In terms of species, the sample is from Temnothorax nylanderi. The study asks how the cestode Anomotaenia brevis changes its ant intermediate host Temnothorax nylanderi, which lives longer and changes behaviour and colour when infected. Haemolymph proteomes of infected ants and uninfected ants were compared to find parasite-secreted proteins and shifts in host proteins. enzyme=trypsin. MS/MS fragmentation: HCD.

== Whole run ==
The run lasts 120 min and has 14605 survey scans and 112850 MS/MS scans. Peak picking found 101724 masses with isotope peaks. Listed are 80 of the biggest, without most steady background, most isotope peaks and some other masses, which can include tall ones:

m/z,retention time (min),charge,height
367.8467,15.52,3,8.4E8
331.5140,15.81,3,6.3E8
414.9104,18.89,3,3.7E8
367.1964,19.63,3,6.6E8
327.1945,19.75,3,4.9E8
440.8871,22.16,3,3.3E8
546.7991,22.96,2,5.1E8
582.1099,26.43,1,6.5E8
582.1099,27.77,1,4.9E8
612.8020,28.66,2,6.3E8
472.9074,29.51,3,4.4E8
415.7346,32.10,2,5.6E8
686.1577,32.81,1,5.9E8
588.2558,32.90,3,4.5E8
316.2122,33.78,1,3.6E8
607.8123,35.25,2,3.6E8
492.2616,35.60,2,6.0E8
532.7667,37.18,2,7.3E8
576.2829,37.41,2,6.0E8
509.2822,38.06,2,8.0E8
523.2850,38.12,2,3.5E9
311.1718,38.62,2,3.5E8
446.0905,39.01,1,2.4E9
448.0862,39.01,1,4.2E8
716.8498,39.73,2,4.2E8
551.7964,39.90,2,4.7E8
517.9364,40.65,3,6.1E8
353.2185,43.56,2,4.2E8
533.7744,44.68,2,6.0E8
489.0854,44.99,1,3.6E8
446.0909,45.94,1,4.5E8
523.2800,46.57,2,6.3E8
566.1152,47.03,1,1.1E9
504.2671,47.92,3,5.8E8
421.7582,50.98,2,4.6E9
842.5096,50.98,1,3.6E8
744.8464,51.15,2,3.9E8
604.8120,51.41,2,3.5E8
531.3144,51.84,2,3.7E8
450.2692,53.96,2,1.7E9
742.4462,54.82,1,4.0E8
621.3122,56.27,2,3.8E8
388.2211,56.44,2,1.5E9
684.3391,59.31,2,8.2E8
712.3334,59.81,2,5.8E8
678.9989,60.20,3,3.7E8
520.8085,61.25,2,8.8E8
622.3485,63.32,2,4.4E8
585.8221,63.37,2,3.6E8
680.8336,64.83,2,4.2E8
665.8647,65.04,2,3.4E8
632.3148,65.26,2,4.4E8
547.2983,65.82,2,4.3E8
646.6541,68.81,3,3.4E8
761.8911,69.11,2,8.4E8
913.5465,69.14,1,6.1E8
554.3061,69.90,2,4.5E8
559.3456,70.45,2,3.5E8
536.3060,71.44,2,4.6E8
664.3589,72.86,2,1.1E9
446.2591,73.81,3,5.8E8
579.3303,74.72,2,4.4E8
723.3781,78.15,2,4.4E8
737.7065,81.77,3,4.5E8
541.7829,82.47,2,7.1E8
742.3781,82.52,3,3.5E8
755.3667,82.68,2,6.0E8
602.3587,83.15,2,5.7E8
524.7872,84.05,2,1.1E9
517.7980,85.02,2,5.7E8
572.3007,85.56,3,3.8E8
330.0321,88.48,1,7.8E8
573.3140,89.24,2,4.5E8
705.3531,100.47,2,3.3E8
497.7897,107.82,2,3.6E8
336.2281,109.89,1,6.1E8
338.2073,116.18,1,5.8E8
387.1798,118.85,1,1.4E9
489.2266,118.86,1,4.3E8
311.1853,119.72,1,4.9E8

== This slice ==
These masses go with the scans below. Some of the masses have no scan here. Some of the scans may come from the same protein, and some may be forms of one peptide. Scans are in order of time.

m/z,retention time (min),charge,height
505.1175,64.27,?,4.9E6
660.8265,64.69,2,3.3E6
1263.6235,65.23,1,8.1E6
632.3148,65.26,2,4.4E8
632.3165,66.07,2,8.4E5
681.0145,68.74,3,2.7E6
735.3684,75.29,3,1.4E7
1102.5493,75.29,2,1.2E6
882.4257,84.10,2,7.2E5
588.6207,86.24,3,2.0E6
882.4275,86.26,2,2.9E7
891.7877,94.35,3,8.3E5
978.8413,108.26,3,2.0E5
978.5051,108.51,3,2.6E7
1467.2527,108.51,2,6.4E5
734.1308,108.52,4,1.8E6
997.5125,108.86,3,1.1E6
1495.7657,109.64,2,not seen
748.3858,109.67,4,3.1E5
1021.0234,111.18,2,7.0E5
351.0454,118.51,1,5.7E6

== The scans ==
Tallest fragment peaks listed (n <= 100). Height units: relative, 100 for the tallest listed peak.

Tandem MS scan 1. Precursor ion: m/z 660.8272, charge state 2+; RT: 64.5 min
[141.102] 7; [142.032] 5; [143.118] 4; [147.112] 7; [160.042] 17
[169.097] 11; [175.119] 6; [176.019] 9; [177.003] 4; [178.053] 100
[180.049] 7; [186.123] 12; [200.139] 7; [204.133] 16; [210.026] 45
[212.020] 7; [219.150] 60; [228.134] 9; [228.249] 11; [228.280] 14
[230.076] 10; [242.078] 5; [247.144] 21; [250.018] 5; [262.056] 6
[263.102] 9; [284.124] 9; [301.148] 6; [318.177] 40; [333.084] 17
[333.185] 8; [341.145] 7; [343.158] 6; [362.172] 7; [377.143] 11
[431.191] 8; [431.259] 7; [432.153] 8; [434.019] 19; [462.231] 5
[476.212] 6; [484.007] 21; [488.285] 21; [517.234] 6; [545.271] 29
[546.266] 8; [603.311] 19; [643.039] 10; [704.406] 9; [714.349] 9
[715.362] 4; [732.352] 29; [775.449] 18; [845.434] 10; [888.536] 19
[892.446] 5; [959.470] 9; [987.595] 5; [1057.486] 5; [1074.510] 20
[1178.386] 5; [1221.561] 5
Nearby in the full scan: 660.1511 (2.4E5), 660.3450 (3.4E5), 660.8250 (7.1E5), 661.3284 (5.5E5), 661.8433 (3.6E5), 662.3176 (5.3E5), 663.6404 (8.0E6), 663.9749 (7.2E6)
Peptide call: no confident match

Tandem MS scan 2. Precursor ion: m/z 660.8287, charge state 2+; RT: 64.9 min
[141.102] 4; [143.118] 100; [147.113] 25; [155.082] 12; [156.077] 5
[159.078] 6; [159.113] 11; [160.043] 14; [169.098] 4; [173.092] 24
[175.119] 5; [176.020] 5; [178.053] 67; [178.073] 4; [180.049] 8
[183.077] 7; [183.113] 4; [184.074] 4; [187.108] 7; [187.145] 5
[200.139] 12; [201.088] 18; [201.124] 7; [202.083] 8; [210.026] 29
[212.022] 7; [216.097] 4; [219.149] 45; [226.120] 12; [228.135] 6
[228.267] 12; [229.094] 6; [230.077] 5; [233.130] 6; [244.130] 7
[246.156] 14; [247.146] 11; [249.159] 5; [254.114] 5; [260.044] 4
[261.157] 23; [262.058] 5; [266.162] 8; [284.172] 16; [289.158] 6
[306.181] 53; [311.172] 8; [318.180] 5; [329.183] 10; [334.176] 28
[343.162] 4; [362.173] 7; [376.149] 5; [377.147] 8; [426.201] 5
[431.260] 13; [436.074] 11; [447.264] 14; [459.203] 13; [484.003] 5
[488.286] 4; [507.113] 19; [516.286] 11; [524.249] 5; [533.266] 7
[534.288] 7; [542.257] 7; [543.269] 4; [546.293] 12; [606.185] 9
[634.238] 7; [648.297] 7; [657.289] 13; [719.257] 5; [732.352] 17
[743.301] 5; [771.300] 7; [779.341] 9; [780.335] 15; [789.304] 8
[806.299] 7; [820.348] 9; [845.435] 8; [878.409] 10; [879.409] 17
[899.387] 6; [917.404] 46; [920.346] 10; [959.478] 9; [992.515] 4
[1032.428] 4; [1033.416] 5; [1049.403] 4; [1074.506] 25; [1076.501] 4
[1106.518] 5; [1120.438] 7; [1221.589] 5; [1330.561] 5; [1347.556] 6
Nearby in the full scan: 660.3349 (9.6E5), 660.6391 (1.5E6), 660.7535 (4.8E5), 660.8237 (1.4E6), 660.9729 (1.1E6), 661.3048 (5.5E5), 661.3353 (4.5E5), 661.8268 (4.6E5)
Peptide call: VFDNLE[Carbamidomethyl]DGINK, probability 75%
Peak labels:
  147.11 y1
  219.15 a2
  244.13 y2-NH3
  247.15 b2
  261.16 y2
  334.18 a3
  343.16 int DNL
  362.17 b3
  377.15 int FDN
  431.26 y4
  546.29 y5
  732.35 y6
  845.44 y7
  959.48 y8
  1074.51 y9
  1221.59 y10

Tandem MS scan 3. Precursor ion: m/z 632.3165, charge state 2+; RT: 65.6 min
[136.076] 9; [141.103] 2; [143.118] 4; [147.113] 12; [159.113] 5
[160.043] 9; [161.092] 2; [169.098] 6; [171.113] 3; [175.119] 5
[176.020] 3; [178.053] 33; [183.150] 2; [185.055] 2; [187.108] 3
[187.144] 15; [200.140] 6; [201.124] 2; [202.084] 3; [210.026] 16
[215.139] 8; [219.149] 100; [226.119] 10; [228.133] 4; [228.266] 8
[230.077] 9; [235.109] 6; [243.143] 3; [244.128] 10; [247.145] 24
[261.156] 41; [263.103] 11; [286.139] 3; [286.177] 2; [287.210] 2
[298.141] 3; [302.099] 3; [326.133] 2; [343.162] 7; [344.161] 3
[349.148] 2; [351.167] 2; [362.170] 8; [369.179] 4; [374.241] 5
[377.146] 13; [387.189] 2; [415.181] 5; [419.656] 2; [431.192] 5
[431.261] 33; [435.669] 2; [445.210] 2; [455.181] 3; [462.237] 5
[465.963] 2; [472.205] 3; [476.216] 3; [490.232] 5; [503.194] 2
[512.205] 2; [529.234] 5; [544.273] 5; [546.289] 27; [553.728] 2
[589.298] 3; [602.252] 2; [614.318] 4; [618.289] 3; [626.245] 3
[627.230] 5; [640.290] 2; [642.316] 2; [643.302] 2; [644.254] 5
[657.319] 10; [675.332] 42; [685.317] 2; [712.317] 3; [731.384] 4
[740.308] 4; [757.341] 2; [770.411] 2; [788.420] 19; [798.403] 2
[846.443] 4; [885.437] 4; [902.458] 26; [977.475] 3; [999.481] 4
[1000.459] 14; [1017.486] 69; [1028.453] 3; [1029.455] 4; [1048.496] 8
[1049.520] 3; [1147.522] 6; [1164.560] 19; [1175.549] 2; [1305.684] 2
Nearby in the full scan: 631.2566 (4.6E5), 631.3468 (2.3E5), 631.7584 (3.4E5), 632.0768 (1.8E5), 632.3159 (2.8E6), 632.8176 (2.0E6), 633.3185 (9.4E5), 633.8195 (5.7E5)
Peptide call: VFDNLEDGINK, probability 99%
Peak labels:
  143.12 int GI-CO
  147.11 y1
  171.11 int GI
  200.14 int NL-CO
  202.08 int DN-CO
  219.15 a2
  228.13 int NL
  230.08 int DN
  235.11 int FD-CO
  243.14 y2-H2O
  244.13 y2-NH3
  247.15 b2
  261.16 y2
  263.10 int FD
  286.14 int DGI
  302.10 int EDG
  343.16 int DNL
  344.16 b3-H2O
  362.17 b3
  374.24 y3
  377.15 int FDN
  415.18 int LEDG
  431.26 y4
  472.21 int DNLE
  476.22 b4
  490.23 int FDNL
  546.29 y5
  589.30 b5
  657.32 y6-H2O
  675.33 y6
  770.41 y7-H2O
  788.42 y7
  885.44 y8-NH3
  902.46 y8
  999.48 y9-H2O
  1000.46 y9-NH3
  1017.49 y9
  1147.52 y10-NH3
  1164.56 y10

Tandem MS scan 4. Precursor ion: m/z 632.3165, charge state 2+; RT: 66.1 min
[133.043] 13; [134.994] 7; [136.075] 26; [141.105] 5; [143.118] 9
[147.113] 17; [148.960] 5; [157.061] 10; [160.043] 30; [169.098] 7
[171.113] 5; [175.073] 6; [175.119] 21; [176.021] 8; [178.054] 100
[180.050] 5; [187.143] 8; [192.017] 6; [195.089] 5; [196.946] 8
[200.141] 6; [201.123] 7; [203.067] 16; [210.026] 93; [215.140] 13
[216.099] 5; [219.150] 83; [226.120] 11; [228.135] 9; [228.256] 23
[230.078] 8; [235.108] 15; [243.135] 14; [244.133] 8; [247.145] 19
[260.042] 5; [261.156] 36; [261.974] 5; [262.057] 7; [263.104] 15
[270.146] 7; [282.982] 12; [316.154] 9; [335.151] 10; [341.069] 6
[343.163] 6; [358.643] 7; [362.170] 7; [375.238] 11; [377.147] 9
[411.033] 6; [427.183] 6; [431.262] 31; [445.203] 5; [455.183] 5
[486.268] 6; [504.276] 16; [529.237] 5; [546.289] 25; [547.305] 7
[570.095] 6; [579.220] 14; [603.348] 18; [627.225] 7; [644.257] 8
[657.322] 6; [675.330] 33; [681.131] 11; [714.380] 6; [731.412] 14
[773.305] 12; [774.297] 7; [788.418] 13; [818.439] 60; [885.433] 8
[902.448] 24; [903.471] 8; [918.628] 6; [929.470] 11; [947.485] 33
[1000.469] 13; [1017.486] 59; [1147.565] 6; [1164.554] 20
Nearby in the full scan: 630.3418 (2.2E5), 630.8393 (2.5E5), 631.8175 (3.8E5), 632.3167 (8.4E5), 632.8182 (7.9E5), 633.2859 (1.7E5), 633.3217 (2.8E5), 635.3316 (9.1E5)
The same precursor as scan 3. Recurring here: that scan's y2, y4, y5, y6, y7, y8, y9 and y10.
Peptide call: VFDNLEDGINK, probability 99%
Peak labels:
  147.11 y1
  219.15 a2
  244.13 y2-NH3
  247.15 b2
  261.16 y2
  343.16 int DNL
  362.17 b3
  377.15 int FDN
  431.26 y4
  546.29 y5
  657.32 y6-H2O
  675.33 y6
  788.42 y7
  885.43 y8-NH3
  902.45 y8
  1000.47 y9-NH3
  1017.49 y9
  1164.55 y10

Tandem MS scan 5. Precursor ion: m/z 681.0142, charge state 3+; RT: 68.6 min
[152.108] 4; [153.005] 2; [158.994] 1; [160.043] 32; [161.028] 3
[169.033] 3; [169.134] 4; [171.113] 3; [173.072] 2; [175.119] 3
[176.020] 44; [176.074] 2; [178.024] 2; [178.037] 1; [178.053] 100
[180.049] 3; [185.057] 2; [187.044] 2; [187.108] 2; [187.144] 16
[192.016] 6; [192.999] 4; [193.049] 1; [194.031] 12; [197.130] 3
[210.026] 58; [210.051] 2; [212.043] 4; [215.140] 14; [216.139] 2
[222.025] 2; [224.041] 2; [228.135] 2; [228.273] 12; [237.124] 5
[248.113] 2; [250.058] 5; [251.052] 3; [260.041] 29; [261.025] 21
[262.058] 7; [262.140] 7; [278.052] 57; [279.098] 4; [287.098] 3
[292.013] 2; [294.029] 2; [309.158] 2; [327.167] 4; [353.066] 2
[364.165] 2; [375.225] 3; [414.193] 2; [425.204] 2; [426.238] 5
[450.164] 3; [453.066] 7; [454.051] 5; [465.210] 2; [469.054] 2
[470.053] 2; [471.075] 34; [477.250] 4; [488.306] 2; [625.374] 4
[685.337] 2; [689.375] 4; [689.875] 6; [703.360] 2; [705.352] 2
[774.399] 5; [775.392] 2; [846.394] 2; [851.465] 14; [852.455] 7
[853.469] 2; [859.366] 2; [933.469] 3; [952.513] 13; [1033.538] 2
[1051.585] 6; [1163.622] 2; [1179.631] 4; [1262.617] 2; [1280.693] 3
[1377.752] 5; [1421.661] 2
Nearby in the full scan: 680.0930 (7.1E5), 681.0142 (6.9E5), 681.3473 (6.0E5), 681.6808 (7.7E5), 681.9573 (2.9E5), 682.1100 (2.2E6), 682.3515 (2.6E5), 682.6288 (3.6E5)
Peptide call: LTYDGNPTQVTPEHIIDK, probability 90%
Peak labels:
  187.14 a2
  197.13 b2-H2O
  215.14 b2
  262.14 y2
  375.23 y3
  426.24 y7 2+
  488.31 y4
  625.37 y5
  689.38 y12 2+
  689.88 y12 2+ iso1
  851.47 y7
  952.51 y8
  1051.59 y9
  1179.63 y10
  1280.69 y11
  1377.75 y12

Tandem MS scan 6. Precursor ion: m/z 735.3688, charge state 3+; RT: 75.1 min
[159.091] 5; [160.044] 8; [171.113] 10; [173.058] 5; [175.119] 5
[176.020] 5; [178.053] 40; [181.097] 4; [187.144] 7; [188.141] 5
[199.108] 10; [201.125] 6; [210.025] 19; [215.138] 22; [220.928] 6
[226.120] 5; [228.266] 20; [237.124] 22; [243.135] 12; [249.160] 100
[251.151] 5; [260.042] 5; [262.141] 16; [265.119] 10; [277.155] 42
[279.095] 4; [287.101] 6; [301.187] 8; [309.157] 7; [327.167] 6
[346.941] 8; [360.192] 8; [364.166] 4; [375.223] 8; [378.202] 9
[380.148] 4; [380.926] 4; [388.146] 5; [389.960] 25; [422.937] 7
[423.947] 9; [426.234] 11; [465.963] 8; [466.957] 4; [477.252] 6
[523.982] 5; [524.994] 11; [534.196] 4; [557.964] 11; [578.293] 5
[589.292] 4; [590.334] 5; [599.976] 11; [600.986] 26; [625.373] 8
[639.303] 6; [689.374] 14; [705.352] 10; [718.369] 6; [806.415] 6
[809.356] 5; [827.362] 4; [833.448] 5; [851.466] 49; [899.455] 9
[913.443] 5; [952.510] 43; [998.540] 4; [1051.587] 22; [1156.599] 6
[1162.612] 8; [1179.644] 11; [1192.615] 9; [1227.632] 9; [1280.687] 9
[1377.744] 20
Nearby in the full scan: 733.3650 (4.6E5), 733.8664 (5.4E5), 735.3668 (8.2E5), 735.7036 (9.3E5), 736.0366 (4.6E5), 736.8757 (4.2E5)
Relative to scan 5, this peptide measures about 163.06 Da heavier. The peaks in common include that scan's y7, y7 2+, y8, y9, y10, y11, y12 and y12 2+. Shifted by that mass: that scan's b2 to 378.20 (b3 here).
Peptide call: YLTYDGNPTQVTPEHIIDK, probability 99%
Peak labels:
  171.11 int PT-CO
  173.06 int DG
  181.10 int PT-H2O
  187.14 int LT-CO
  199.11 int PT
  201.13 int VT
  215.14 int LT
  237.12 int TY-CO
  249.16 a2
  251.15 int HI
  262.14 y2
  265.12 int TY
  277.16 b2
  287.10 int DGN
  309.16 int PTQ-H2O
  327.17 int PTQ
  360.19 b3-H2O
  375.22 y3
  378.20 b3
  380.15 int TYD
  426.23 y7 2+
  590.33 int PEHII
  625.37 y5
  689.37 y12 2+
  809.36 b7-H2O
  827.36 b7
  833.45 y7-H2O
  851.47 y7
  952.51 y8
  1051.59 y9
  1162.61 y10-NH3
  1179.64 y10
  1280.69 y11
  1377.74 y12

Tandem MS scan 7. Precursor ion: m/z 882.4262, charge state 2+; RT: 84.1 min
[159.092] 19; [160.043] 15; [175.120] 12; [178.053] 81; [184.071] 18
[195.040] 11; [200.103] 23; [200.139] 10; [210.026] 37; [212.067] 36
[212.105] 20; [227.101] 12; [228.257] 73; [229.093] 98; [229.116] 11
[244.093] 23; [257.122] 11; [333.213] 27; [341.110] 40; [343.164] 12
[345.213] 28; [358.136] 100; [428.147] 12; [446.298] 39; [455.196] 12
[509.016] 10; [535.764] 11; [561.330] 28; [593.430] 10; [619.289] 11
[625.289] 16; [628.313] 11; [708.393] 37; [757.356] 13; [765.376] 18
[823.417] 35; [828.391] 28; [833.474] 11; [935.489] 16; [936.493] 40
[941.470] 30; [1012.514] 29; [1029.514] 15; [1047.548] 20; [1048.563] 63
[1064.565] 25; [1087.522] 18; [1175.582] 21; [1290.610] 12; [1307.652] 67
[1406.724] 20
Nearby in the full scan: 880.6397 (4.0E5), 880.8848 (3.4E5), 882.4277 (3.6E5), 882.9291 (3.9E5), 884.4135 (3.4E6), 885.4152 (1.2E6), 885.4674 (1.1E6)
Peptide call: NNEVDQQLDFDLSVK, probability 99%
Peak labels:
  212.07 b2-NH3
  229.09 b2
  244.09 int NE
  333.21 y3
  341.11 b3-NH3
  343.16 int NEV
  358.14 b3
  446.30 y4
  561.33 y5
  708.39 y6
  823.42 y7
  936.49 y8
  1047.55 y9-NH3
  1064.57 y9
  1175.58 y10-NH3
  1290.61 y11-NH3
  1307.65 y11
  1406.72 y12

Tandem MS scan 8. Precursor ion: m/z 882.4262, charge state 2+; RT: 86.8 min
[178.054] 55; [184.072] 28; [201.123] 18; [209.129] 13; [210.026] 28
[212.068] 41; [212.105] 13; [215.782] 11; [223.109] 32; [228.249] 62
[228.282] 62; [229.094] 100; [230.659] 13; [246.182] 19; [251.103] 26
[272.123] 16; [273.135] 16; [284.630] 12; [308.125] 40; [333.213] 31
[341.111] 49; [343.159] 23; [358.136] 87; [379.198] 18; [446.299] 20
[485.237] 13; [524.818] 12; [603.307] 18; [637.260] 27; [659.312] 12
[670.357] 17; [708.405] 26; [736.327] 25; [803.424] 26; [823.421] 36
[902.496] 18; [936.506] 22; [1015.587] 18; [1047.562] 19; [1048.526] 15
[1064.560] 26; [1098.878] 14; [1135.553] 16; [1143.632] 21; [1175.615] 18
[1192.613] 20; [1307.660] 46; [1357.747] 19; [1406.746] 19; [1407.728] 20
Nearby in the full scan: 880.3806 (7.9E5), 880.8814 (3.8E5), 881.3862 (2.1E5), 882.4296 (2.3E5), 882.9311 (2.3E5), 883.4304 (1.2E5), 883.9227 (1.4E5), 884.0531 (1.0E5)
Same precursor as scan 7, but 3 min later. Recurring here: scan 7's b2, b3, y3, y4, y7, y8, y9 and y11.
Peptide call: NNEVDQQLDFDLSVK, probability 99%
Peak labels:
  212.07 b2-NH3
  229.09 b2
  246.18 y2
  333.21 y3
  341.11 b3-NH3
  343.16 int NEV
  358.14 b3
  446.30 y4
  485.24 int DQQL
  823.42 y7
  936.51 y8
  1064.56 y9
  1192.61 y10
  1307.66 y11

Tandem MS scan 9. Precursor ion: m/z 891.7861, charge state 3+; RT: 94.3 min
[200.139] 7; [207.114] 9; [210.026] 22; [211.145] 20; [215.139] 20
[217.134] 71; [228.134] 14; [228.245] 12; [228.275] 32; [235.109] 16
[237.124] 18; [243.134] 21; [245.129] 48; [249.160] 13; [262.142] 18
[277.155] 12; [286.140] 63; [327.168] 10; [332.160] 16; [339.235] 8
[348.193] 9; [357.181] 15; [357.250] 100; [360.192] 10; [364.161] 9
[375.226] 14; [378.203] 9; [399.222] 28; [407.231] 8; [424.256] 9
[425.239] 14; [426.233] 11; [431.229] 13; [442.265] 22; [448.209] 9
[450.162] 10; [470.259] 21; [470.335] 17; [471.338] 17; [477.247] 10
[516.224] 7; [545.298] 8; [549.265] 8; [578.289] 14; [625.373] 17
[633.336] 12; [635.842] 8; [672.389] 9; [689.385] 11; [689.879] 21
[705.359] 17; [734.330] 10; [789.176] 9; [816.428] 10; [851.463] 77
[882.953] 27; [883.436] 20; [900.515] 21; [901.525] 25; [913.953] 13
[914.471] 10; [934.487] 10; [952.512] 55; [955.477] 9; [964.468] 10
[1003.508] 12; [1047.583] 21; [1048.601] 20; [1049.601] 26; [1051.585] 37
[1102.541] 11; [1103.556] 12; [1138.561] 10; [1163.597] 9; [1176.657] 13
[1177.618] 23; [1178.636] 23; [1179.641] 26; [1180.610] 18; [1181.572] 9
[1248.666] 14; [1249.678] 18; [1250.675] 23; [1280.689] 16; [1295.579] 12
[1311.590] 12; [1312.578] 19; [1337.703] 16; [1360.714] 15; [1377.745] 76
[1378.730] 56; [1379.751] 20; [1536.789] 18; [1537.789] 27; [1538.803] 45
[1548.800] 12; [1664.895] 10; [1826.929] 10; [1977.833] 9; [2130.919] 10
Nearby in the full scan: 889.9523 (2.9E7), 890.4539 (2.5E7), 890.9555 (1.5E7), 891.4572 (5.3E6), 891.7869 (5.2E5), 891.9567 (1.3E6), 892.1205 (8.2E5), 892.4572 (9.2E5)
Relative to scan 6, the neutral mass is about 469.25 Da heavier. Shared peaks include that scan's y7, y7 2+, y8, y9, y10, y11, y12 and y12 2+.
Peptide call: GVELAYLTYDGNPTQVTPEHIIDK, probability 99%
Peak labels:
  262.14 y2
  286.14 b3
  327.17 int PTQ
  348.19 int LAY
  360.19 int YLT-H2O
  364.16 int PEH
  375.23 y3
  378.20 int YLT
  399.22 b4
  426.23 y7 2+
  442.27 a5
  450.16 int YDGN
  470.26 b5
  477.25 int PEHI
  625.37 y5
  633.34 b6
  689.39 y12 2+
  705.36 int PEHIID
  851.46 y7
  913.95 y16 2+
  934.49 y8-H2O
  952.51 y8
  955.48 y17-H2O 2+
  964.47 y17 2+
  1051.59 y9
  1102.54 y19 2+
  1179.64 y10
  1280.69 y11
  1360.71 y12-NH3
  1377.75 y12
  1548.80 y14

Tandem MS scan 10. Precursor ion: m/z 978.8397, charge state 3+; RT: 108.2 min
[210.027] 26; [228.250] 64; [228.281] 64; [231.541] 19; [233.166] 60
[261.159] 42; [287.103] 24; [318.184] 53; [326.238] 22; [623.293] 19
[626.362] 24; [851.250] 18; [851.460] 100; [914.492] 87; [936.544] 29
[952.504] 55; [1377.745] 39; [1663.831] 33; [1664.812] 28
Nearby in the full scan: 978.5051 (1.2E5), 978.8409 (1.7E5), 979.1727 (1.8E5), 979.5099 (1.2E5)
Peptide call: LFGVELAYLTYDGNPTQVTPEHIIDK selected as M+1, probability 60%
Peak labels:
  233.17 a2
  261.16 b2
  318.18 b3
  851.46 y7
  952.50 y8
  1377.75 y12
  1663.83 y15

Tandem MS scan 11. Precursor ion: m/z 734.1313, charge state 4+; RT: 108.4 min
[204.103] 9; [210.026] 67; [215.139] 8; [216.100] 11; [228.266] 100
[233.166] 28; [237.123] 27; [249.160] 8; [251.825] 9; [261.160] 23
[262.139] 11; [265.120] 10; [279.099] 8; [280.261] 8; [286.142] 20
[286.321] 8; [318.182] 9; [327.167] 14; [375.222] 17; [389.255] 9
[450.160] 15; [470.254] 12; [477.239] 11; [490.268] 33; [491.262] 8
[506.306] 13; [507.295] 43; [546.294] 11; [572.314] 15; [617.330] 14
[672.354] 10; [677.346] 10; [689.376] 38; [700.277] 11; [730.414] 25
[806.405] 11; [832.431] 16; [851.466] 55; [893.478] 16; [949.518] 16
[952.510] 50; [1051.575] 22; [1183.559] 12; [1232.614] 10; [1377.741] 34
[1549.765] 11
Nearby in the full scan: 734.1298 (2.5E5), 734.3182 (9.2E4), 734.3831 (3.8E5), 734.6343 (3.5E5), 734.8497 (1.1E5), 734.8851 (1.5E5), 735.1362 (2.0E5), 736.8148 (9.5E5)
Against scan 9, this peptide measures about 260.16 Da heavier. The peaks in common include scan 9's y2, y3, y7, y8, y9, y12 and y12 2+. Moved by the same mass: that scan's b3 to 546.29 (b5 here), b5 to 730.41 (b7 here), b6 to 893.48 (b8 here).
Peptide call: LFGVELAYLTYDGNPTQVTPEHIIDK, probability 90%
Peak labels:
  233.17 a2
  261.16 b2
  262.14 y2
  286.14 int GVE
  318.18 b3
  327.17 int PTQ
  375.22 y3
  450.16 int YDGN
  546.29 b5
  689.38 y12 2+
  730.41 b7
  851.47 y7
  893.48 b8
  952.51 y8
  1051.58 y9
  1377.74 y12

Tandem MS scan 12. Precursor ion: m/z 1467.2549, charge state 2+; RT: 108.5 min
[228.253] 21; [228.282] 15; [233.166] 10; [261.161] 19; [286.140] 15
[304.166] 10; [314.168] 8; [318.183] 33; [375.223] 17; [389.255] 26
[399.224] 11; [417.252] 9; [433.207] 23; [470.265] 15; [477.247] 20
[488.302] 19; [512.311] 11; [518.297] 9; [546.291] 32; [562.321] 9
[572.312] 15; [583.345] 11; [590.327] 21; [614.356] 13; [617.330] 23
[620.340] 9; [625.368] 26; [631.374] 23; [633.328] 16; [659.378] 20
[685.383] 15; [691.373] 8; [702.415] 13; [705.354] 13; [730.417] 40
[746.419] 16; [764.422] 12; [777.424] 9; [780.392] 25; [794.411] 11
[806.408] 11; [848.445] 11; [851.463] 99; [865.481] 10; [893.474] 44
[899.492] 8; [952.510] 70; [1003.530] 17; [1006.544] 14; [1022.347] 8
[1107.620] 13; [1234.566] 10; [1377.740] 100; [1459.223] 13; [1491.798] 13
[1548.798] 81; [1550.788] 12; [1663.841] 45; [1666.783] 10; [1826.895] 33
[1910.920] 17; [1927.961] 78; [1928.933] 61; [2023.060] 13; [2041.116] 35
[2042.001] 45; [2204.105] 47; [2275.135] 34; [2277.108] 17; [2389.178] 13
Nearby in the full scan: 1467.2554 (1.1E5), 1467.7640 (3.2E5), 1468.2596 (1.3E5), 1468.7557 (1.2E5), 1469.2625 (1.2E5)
Same neutral mass as scan 11, at another charge and at about the same time. Shared peaks include that scan's b3, b5, b7, b8, y3, y7, y8 and y12.
Peptide call: LFGVELAYLTYDGNPTQVTPEHIIDK, probability 99%
Peak labels:
  233.17 a2
  261.16 b2
  286.14 int GVE
  304.17 int FGV
  318.18 b3
  375.22 y3
  389.26 a4
  399.22 int GVEL
  417.25 b4
  433.21 int FGVE
  477.25 int PEHI
  488.30 y4
  518.30 a5
  546.29 b5
  590.33 int PEHII
  625.37 y5
  659.38 b6
  702.42 a7
  705.35 int PEHIID
  730.42 b7
  851.46 y7
  865.48 a8
  893.47 b8
  952.51 y8
  1006.54 b9
  1107.62 b10
  1377.74 y12
  1491.80 y13
  1548.80 y14
  1663.84 y15
  1826.90 y16
  1910.92 y17-NH3
  1927.96 y17
  2204.11 y19
  2275.14 y20

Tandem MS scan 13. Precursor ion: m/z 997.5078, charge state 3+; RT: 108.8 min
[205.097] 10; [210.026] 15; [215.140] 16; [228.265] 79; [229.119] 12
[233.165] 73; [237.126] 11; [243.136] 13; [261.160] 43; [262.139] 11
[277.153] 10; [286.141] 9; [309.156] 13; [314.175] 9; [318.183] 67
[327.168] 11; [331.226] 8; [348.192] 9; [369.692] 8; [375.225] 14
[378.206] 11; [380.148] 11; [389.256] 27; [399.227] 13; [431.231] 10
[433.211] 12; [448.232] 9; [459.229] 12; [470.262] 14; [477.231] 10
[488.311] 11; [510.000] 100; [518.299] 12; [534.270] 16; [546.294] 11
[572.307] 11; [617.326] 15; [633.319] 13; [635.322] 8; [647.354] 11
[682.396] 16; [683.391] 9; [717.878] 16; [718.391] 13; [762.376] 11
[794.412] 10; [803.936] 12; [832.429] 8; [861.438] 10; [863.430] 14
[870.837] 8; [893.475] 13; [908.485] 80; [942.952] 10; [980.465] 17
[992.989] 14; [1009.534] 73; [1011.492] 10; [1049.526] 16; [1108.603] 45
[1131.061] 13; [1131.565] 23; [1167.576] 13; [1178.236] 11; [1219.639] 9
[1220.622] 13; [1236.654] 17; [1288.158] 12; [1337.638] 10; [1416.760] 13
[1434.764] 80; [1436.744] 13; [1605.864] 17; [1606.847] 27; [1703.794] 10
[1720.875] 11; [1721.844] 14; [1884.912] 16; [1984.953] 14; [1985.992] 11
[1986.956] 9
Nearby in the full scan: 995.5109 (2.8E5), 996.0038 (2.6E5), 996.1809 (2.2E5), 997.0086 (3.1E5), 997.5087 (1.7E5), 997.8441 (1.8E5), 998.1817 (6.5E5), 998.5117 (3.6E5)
Against scan 11, the neutral mass is about 57.01 Da heavier. Shared peaks include scan 11's b2, b3, b5, b8, y2 and y3. Shifted by that mass, divided by the ion's charge: that scan's y7 to 908.49, y8 to 1009.53, y9 to 1108.60, y12 to 1434.76, y12 2+ to 717.88.
Peptide call: LFGVELAYLTYDGNPTQVTPEH[Carbamidomethyl]IIDK, probability 90%
Peak labels:
  205.10 int FG
  215.14 int LT
  229.12 int VE
  233.17 a2
  243.14 int EL
  261.16 b2
  262.14 y2
  277.15 int YL
  286.14 int GVE
  309.16 int PTQ-H2O
  314.18 int ELA
  318.18 b3
  327.17 int PTQ
  348.19 int LAY
  375.23 y3
  378.21 int YLT
  380.15 int TYD
  399.23 int GVEL
  433.21 int FGVE
  488.31 y4
  518.30 a5
  534.27 int PEH[Carbamidomethyl]I
  546.29 b5
  647.35 int PEH[Carbamidomethyl]II
  682.40 y5
  717.88 y12 2+
  762.38 int PEH[Carbamidomethyl]IID
  794.41 y6-NH3
  893.48 b8
  908.49 y7
  992.99 y17 2+
  1009.53 y8
  1049.53 y18 2+
  1108.60 y9
  1131.06 y19 2+
  1131.57 y19 2+ iso1
  1219.64 y10-NH3
  1236.65 y10
  1416.76 y12-H2O
  1434.76 y12
  1720.88 y15
  1984.95 y17

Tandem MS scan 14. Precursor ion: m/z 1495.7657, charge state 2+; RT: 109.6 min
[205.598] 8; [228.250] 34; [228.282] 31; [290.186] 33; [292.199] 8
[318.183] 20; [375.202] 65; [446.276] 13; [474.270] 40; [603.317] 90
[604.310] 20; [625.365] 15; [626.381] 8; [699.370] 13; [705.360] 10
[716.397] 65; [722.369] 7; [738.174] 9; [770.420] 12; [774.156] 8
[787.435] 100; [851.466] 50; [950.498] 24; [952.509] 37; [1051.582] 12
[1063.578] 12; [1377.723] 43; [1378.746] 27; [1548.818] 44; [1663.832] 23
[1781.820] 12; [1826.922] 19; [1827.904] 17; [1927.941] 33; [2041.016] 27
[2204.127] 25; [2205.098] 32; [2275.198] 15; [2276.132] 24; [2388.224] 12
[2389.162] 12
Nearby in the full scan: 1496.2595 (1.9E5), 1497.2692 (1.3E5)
Relative to scan 11, the neutral mass is about 57.02 Da heavier. The peaks in common include that scan's y7, y8, y9 and y12. Moved by the same mass: that scan's b2 to 318.18, b3 to 375.20, b5 to 603.32, b7 to 787.44, b8 to 950.50.
Peptide call: [Carbamidomethyl]-LFGVELAYLTYDGNPTQVTPEHIIDK, probability 75%
Peak labels:
  290.19 a2
  318.18 b2
  375.20 b3
  446.28 a4
  474.27 b4
  603.32 b5
  625.37 y5
  705.36 int PEHIID
  716.40 b6
  787.44 b7
  851.47 y7
  950.50 b8
  952.51 y8
  1051.58 y9
  1063.58 b9
  1377.72 y12
  1548.82 y14
  1663.83 y15
  1826.92 y16
  1927.94 y17
  2041.02 y18
  2204.13 y19
  2388.22 y21

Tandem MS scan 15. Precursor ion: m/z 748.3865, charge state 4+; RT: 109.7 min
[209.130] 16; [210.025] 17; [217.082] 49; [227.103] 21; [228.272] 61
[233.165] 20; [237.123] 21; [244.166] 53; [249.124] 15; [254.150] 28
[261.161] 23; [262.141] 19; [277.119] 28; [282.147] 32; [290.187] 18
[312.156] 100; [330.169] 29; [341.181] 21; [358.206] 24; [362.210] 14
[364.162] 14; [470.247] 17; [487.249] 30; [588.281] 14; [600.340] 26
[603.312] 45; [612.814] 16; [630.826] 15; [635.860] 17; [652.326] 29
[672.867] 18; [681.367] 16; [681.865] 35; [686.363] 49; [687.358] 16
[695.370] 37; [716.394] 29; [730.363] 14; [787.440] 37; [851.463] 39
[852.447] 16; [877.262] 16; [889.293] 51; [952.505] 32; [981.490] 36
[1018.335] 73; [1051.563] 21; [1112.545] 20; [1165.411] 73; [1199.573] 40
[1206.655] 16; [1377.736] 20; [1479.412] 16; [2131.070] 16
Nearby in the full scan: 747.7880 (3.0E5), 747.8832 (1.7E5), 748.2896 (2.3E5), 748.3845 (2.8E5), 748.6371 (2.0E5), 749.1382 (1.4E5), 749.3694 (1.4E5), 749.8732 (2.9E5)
Peptide call: LFGVE[Carbamidomethyl]LAYLTYDGNPTQVTPEHIIDK, probability 25%; [Carbamidomethyl]-LFGVELAYLTYDGNPTQVTPEHIIDK, probability 10%
Peak labels for the first candidate:
  209.13 y5 3+
  233.17 a2
  261.16 b2
  262.14 y2
  290.19 a3
  364.16 int PEH
  603.31 b5
  716.39 b6
  787.44 b7
  851.46 y7
  952.51 y8
  1051.56 y9
  1377.74 y12

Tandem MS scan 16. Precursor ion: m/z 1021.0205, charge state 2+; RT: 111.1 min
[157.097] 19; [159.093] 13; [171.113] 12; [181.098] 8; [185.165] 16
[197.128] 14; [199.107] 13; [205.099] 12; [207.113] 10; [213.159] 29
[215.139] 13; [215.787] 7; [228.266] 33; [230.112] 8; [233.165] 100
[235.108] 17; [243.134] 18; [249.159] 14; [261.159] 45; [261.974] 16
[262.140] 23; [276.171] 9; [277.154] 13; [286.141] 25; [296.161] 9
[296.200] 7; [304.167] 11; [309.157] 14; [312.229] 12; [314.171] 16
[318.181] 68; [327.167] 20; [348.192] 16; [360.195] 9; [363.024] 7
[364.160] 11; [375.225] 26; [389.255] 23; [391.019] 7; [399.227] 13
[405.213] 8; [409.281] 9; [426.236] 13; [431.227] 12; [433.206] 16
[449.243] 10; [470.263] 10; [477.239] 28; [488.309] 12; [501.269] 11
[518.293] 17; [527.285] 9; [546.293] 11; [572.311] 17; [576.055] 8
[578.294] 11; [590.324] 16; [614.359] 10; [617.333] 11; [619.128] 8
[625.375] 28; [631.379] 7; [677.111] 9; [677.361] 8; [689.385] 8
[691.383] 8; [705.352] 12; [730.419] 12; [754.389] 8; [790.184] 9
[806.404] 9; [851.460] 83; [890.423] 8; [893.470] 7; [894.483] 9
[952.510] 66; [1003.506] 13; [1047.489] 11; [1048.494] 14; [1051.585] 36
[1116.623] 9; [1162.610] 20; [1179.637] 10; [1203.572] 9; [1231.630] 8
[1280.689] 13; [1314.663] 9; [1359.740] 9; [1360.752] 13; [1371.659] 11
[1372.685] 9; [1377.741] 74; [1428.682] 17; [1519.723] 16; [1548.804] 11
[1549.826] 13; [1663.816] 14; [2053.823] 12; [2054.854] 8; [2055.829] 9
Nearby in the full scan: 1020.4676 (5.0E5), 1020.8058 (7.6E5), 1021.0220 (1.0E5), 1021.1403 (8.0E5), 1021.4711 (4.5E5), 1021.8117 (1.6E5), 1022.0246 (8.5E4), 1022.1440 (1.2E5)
Same neutral mass as scan 5, at another charge, but 42 min later. Recurring here: that scan's y4, y5, y7, y8, y9, y10, y11 and y12.
Peptide call: LTYDGNPTQVTPEHIIDK, probability 99%
Peak labels:
  197.13 b2-H2O
  215.14 b2
  262.14 y2
  309.16 int PTQ-H2O
  327.17 int PTQ
  360.20 b3-H2O
  364.16 int PEH
  375.23 y3
  426.24 int PTQV
  488.31 y4
  527.29 int PTQVT
  590.32 y10 2+
  625.38 y5
  851.46 y7
  952.51 y8
  1051.59 y9
  1162.61 y10-NH3
  1179.64 y10
  1280.69 y11
  1359.74 y12-H2O
  1360.75 y12-H2O iso1
  1377.74 y12
  1548.80 y14
  1663.82 y15

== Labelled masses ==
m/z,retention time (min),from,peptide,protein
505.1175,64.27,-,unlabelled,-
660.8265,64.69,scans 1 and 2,VFDNLE[Carbamidomethyl]DGINK (uncertain),"Apolipophorins (A0A4S2KSG0), if the peptide is right"
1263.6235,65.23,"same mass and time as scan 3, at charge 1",VFDNLEDGINK,Apolipophorins (A0A4S2KSG0)
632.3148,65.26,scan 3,VFDNLEDGINK,Apolipophorins (A0A4S2KSG0)
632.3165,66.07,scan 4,VFDNLEDGINK,Apolipophorins (A0A4S2KSG0)
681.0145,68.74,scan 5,LTYDGNPTQVTPEHIIDK,Apolipophorins (A0A4S2KSG0)
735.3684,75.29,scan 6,YLTYDGNPTQVTPEHIIDK,Apolipophorins (A0A4S2KSG0)
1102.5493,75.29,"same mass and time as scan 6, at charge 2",YLTYDGNPTQVTPEHIIDK,Apolipophorins (A0A4S2KSG0)
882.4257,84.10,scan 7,NNEVDQQLDFDLSVK,Apolipophorins (A0A4S2KSG0)
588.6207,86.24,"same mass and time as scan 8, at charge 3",NNEVDQQLDFDLSVK,Apolipophorins (A0A4S2KSG0)
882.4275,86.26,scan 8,NNEVDQQLDFDLSVK,Apolipophorins (A0A4S2KSG0)
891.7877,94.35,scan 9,GVELAYLTYDGNPTQVTPEHIIDK,Apolipophorins (A0A4S2KSG0)
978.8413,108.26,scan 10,LFGVELAYLTYDGNPTQVTPEHIIDK selected as M+1 (uncertain),"Apolipophorins (A0A4S2KSG0), if the peptide is right"
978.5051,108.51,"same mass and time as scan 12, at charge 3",LFGVELAYLTYDGNPTQVTPEHIIDK,Apolipophorins (A0A4S2KSG0)
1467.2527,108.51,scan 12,LFGVELAYLTYDGNPTQVTPEHIIDK,Apolipophorins (A0A4S2KSG0)
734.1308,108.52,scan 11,LFGVELAYLTYDGNPTQVTPEHIIDK,Apolipophorins (A0A4S2KSG0)
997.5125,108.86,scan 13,LFGVELAYLTYDGNPTQVTPEH[Carbamidomethyl]IIDK,Apolipophorins (A0A4S2KSG0)
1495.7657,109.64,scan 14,[Carbamidomethyl]-LFGVELAYLTYDGNPTQVTPEHIIDK (uncertain),"Apolipophorins (A0A4S2KSG0), if the peptide is right"
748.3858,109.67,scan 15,LFGVE[Carbamidomethyl]LAYLTYDGNPTQVTPEHIIDK (only a guess),"Apolipophorins (A0A4S2KSG0), if the peptide is right"
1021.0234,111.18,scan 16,LTYDGNPTQVTPEHIIDK,Apolipophorins (A0A4S2KSG0)
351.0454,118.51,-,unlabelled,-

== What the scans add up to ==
- Scans 3, 4, 5, 6, 7, 8, 9, 11, 12, 13 and 16: 6 peptides of Apolipophorins (DBV15_00558, A0A4S2KSG0, Temnothorax longispinosus). These scans cover residues 786-837 of its 3437 residues. Scans 2, 10, 14 and 15 may belong here too.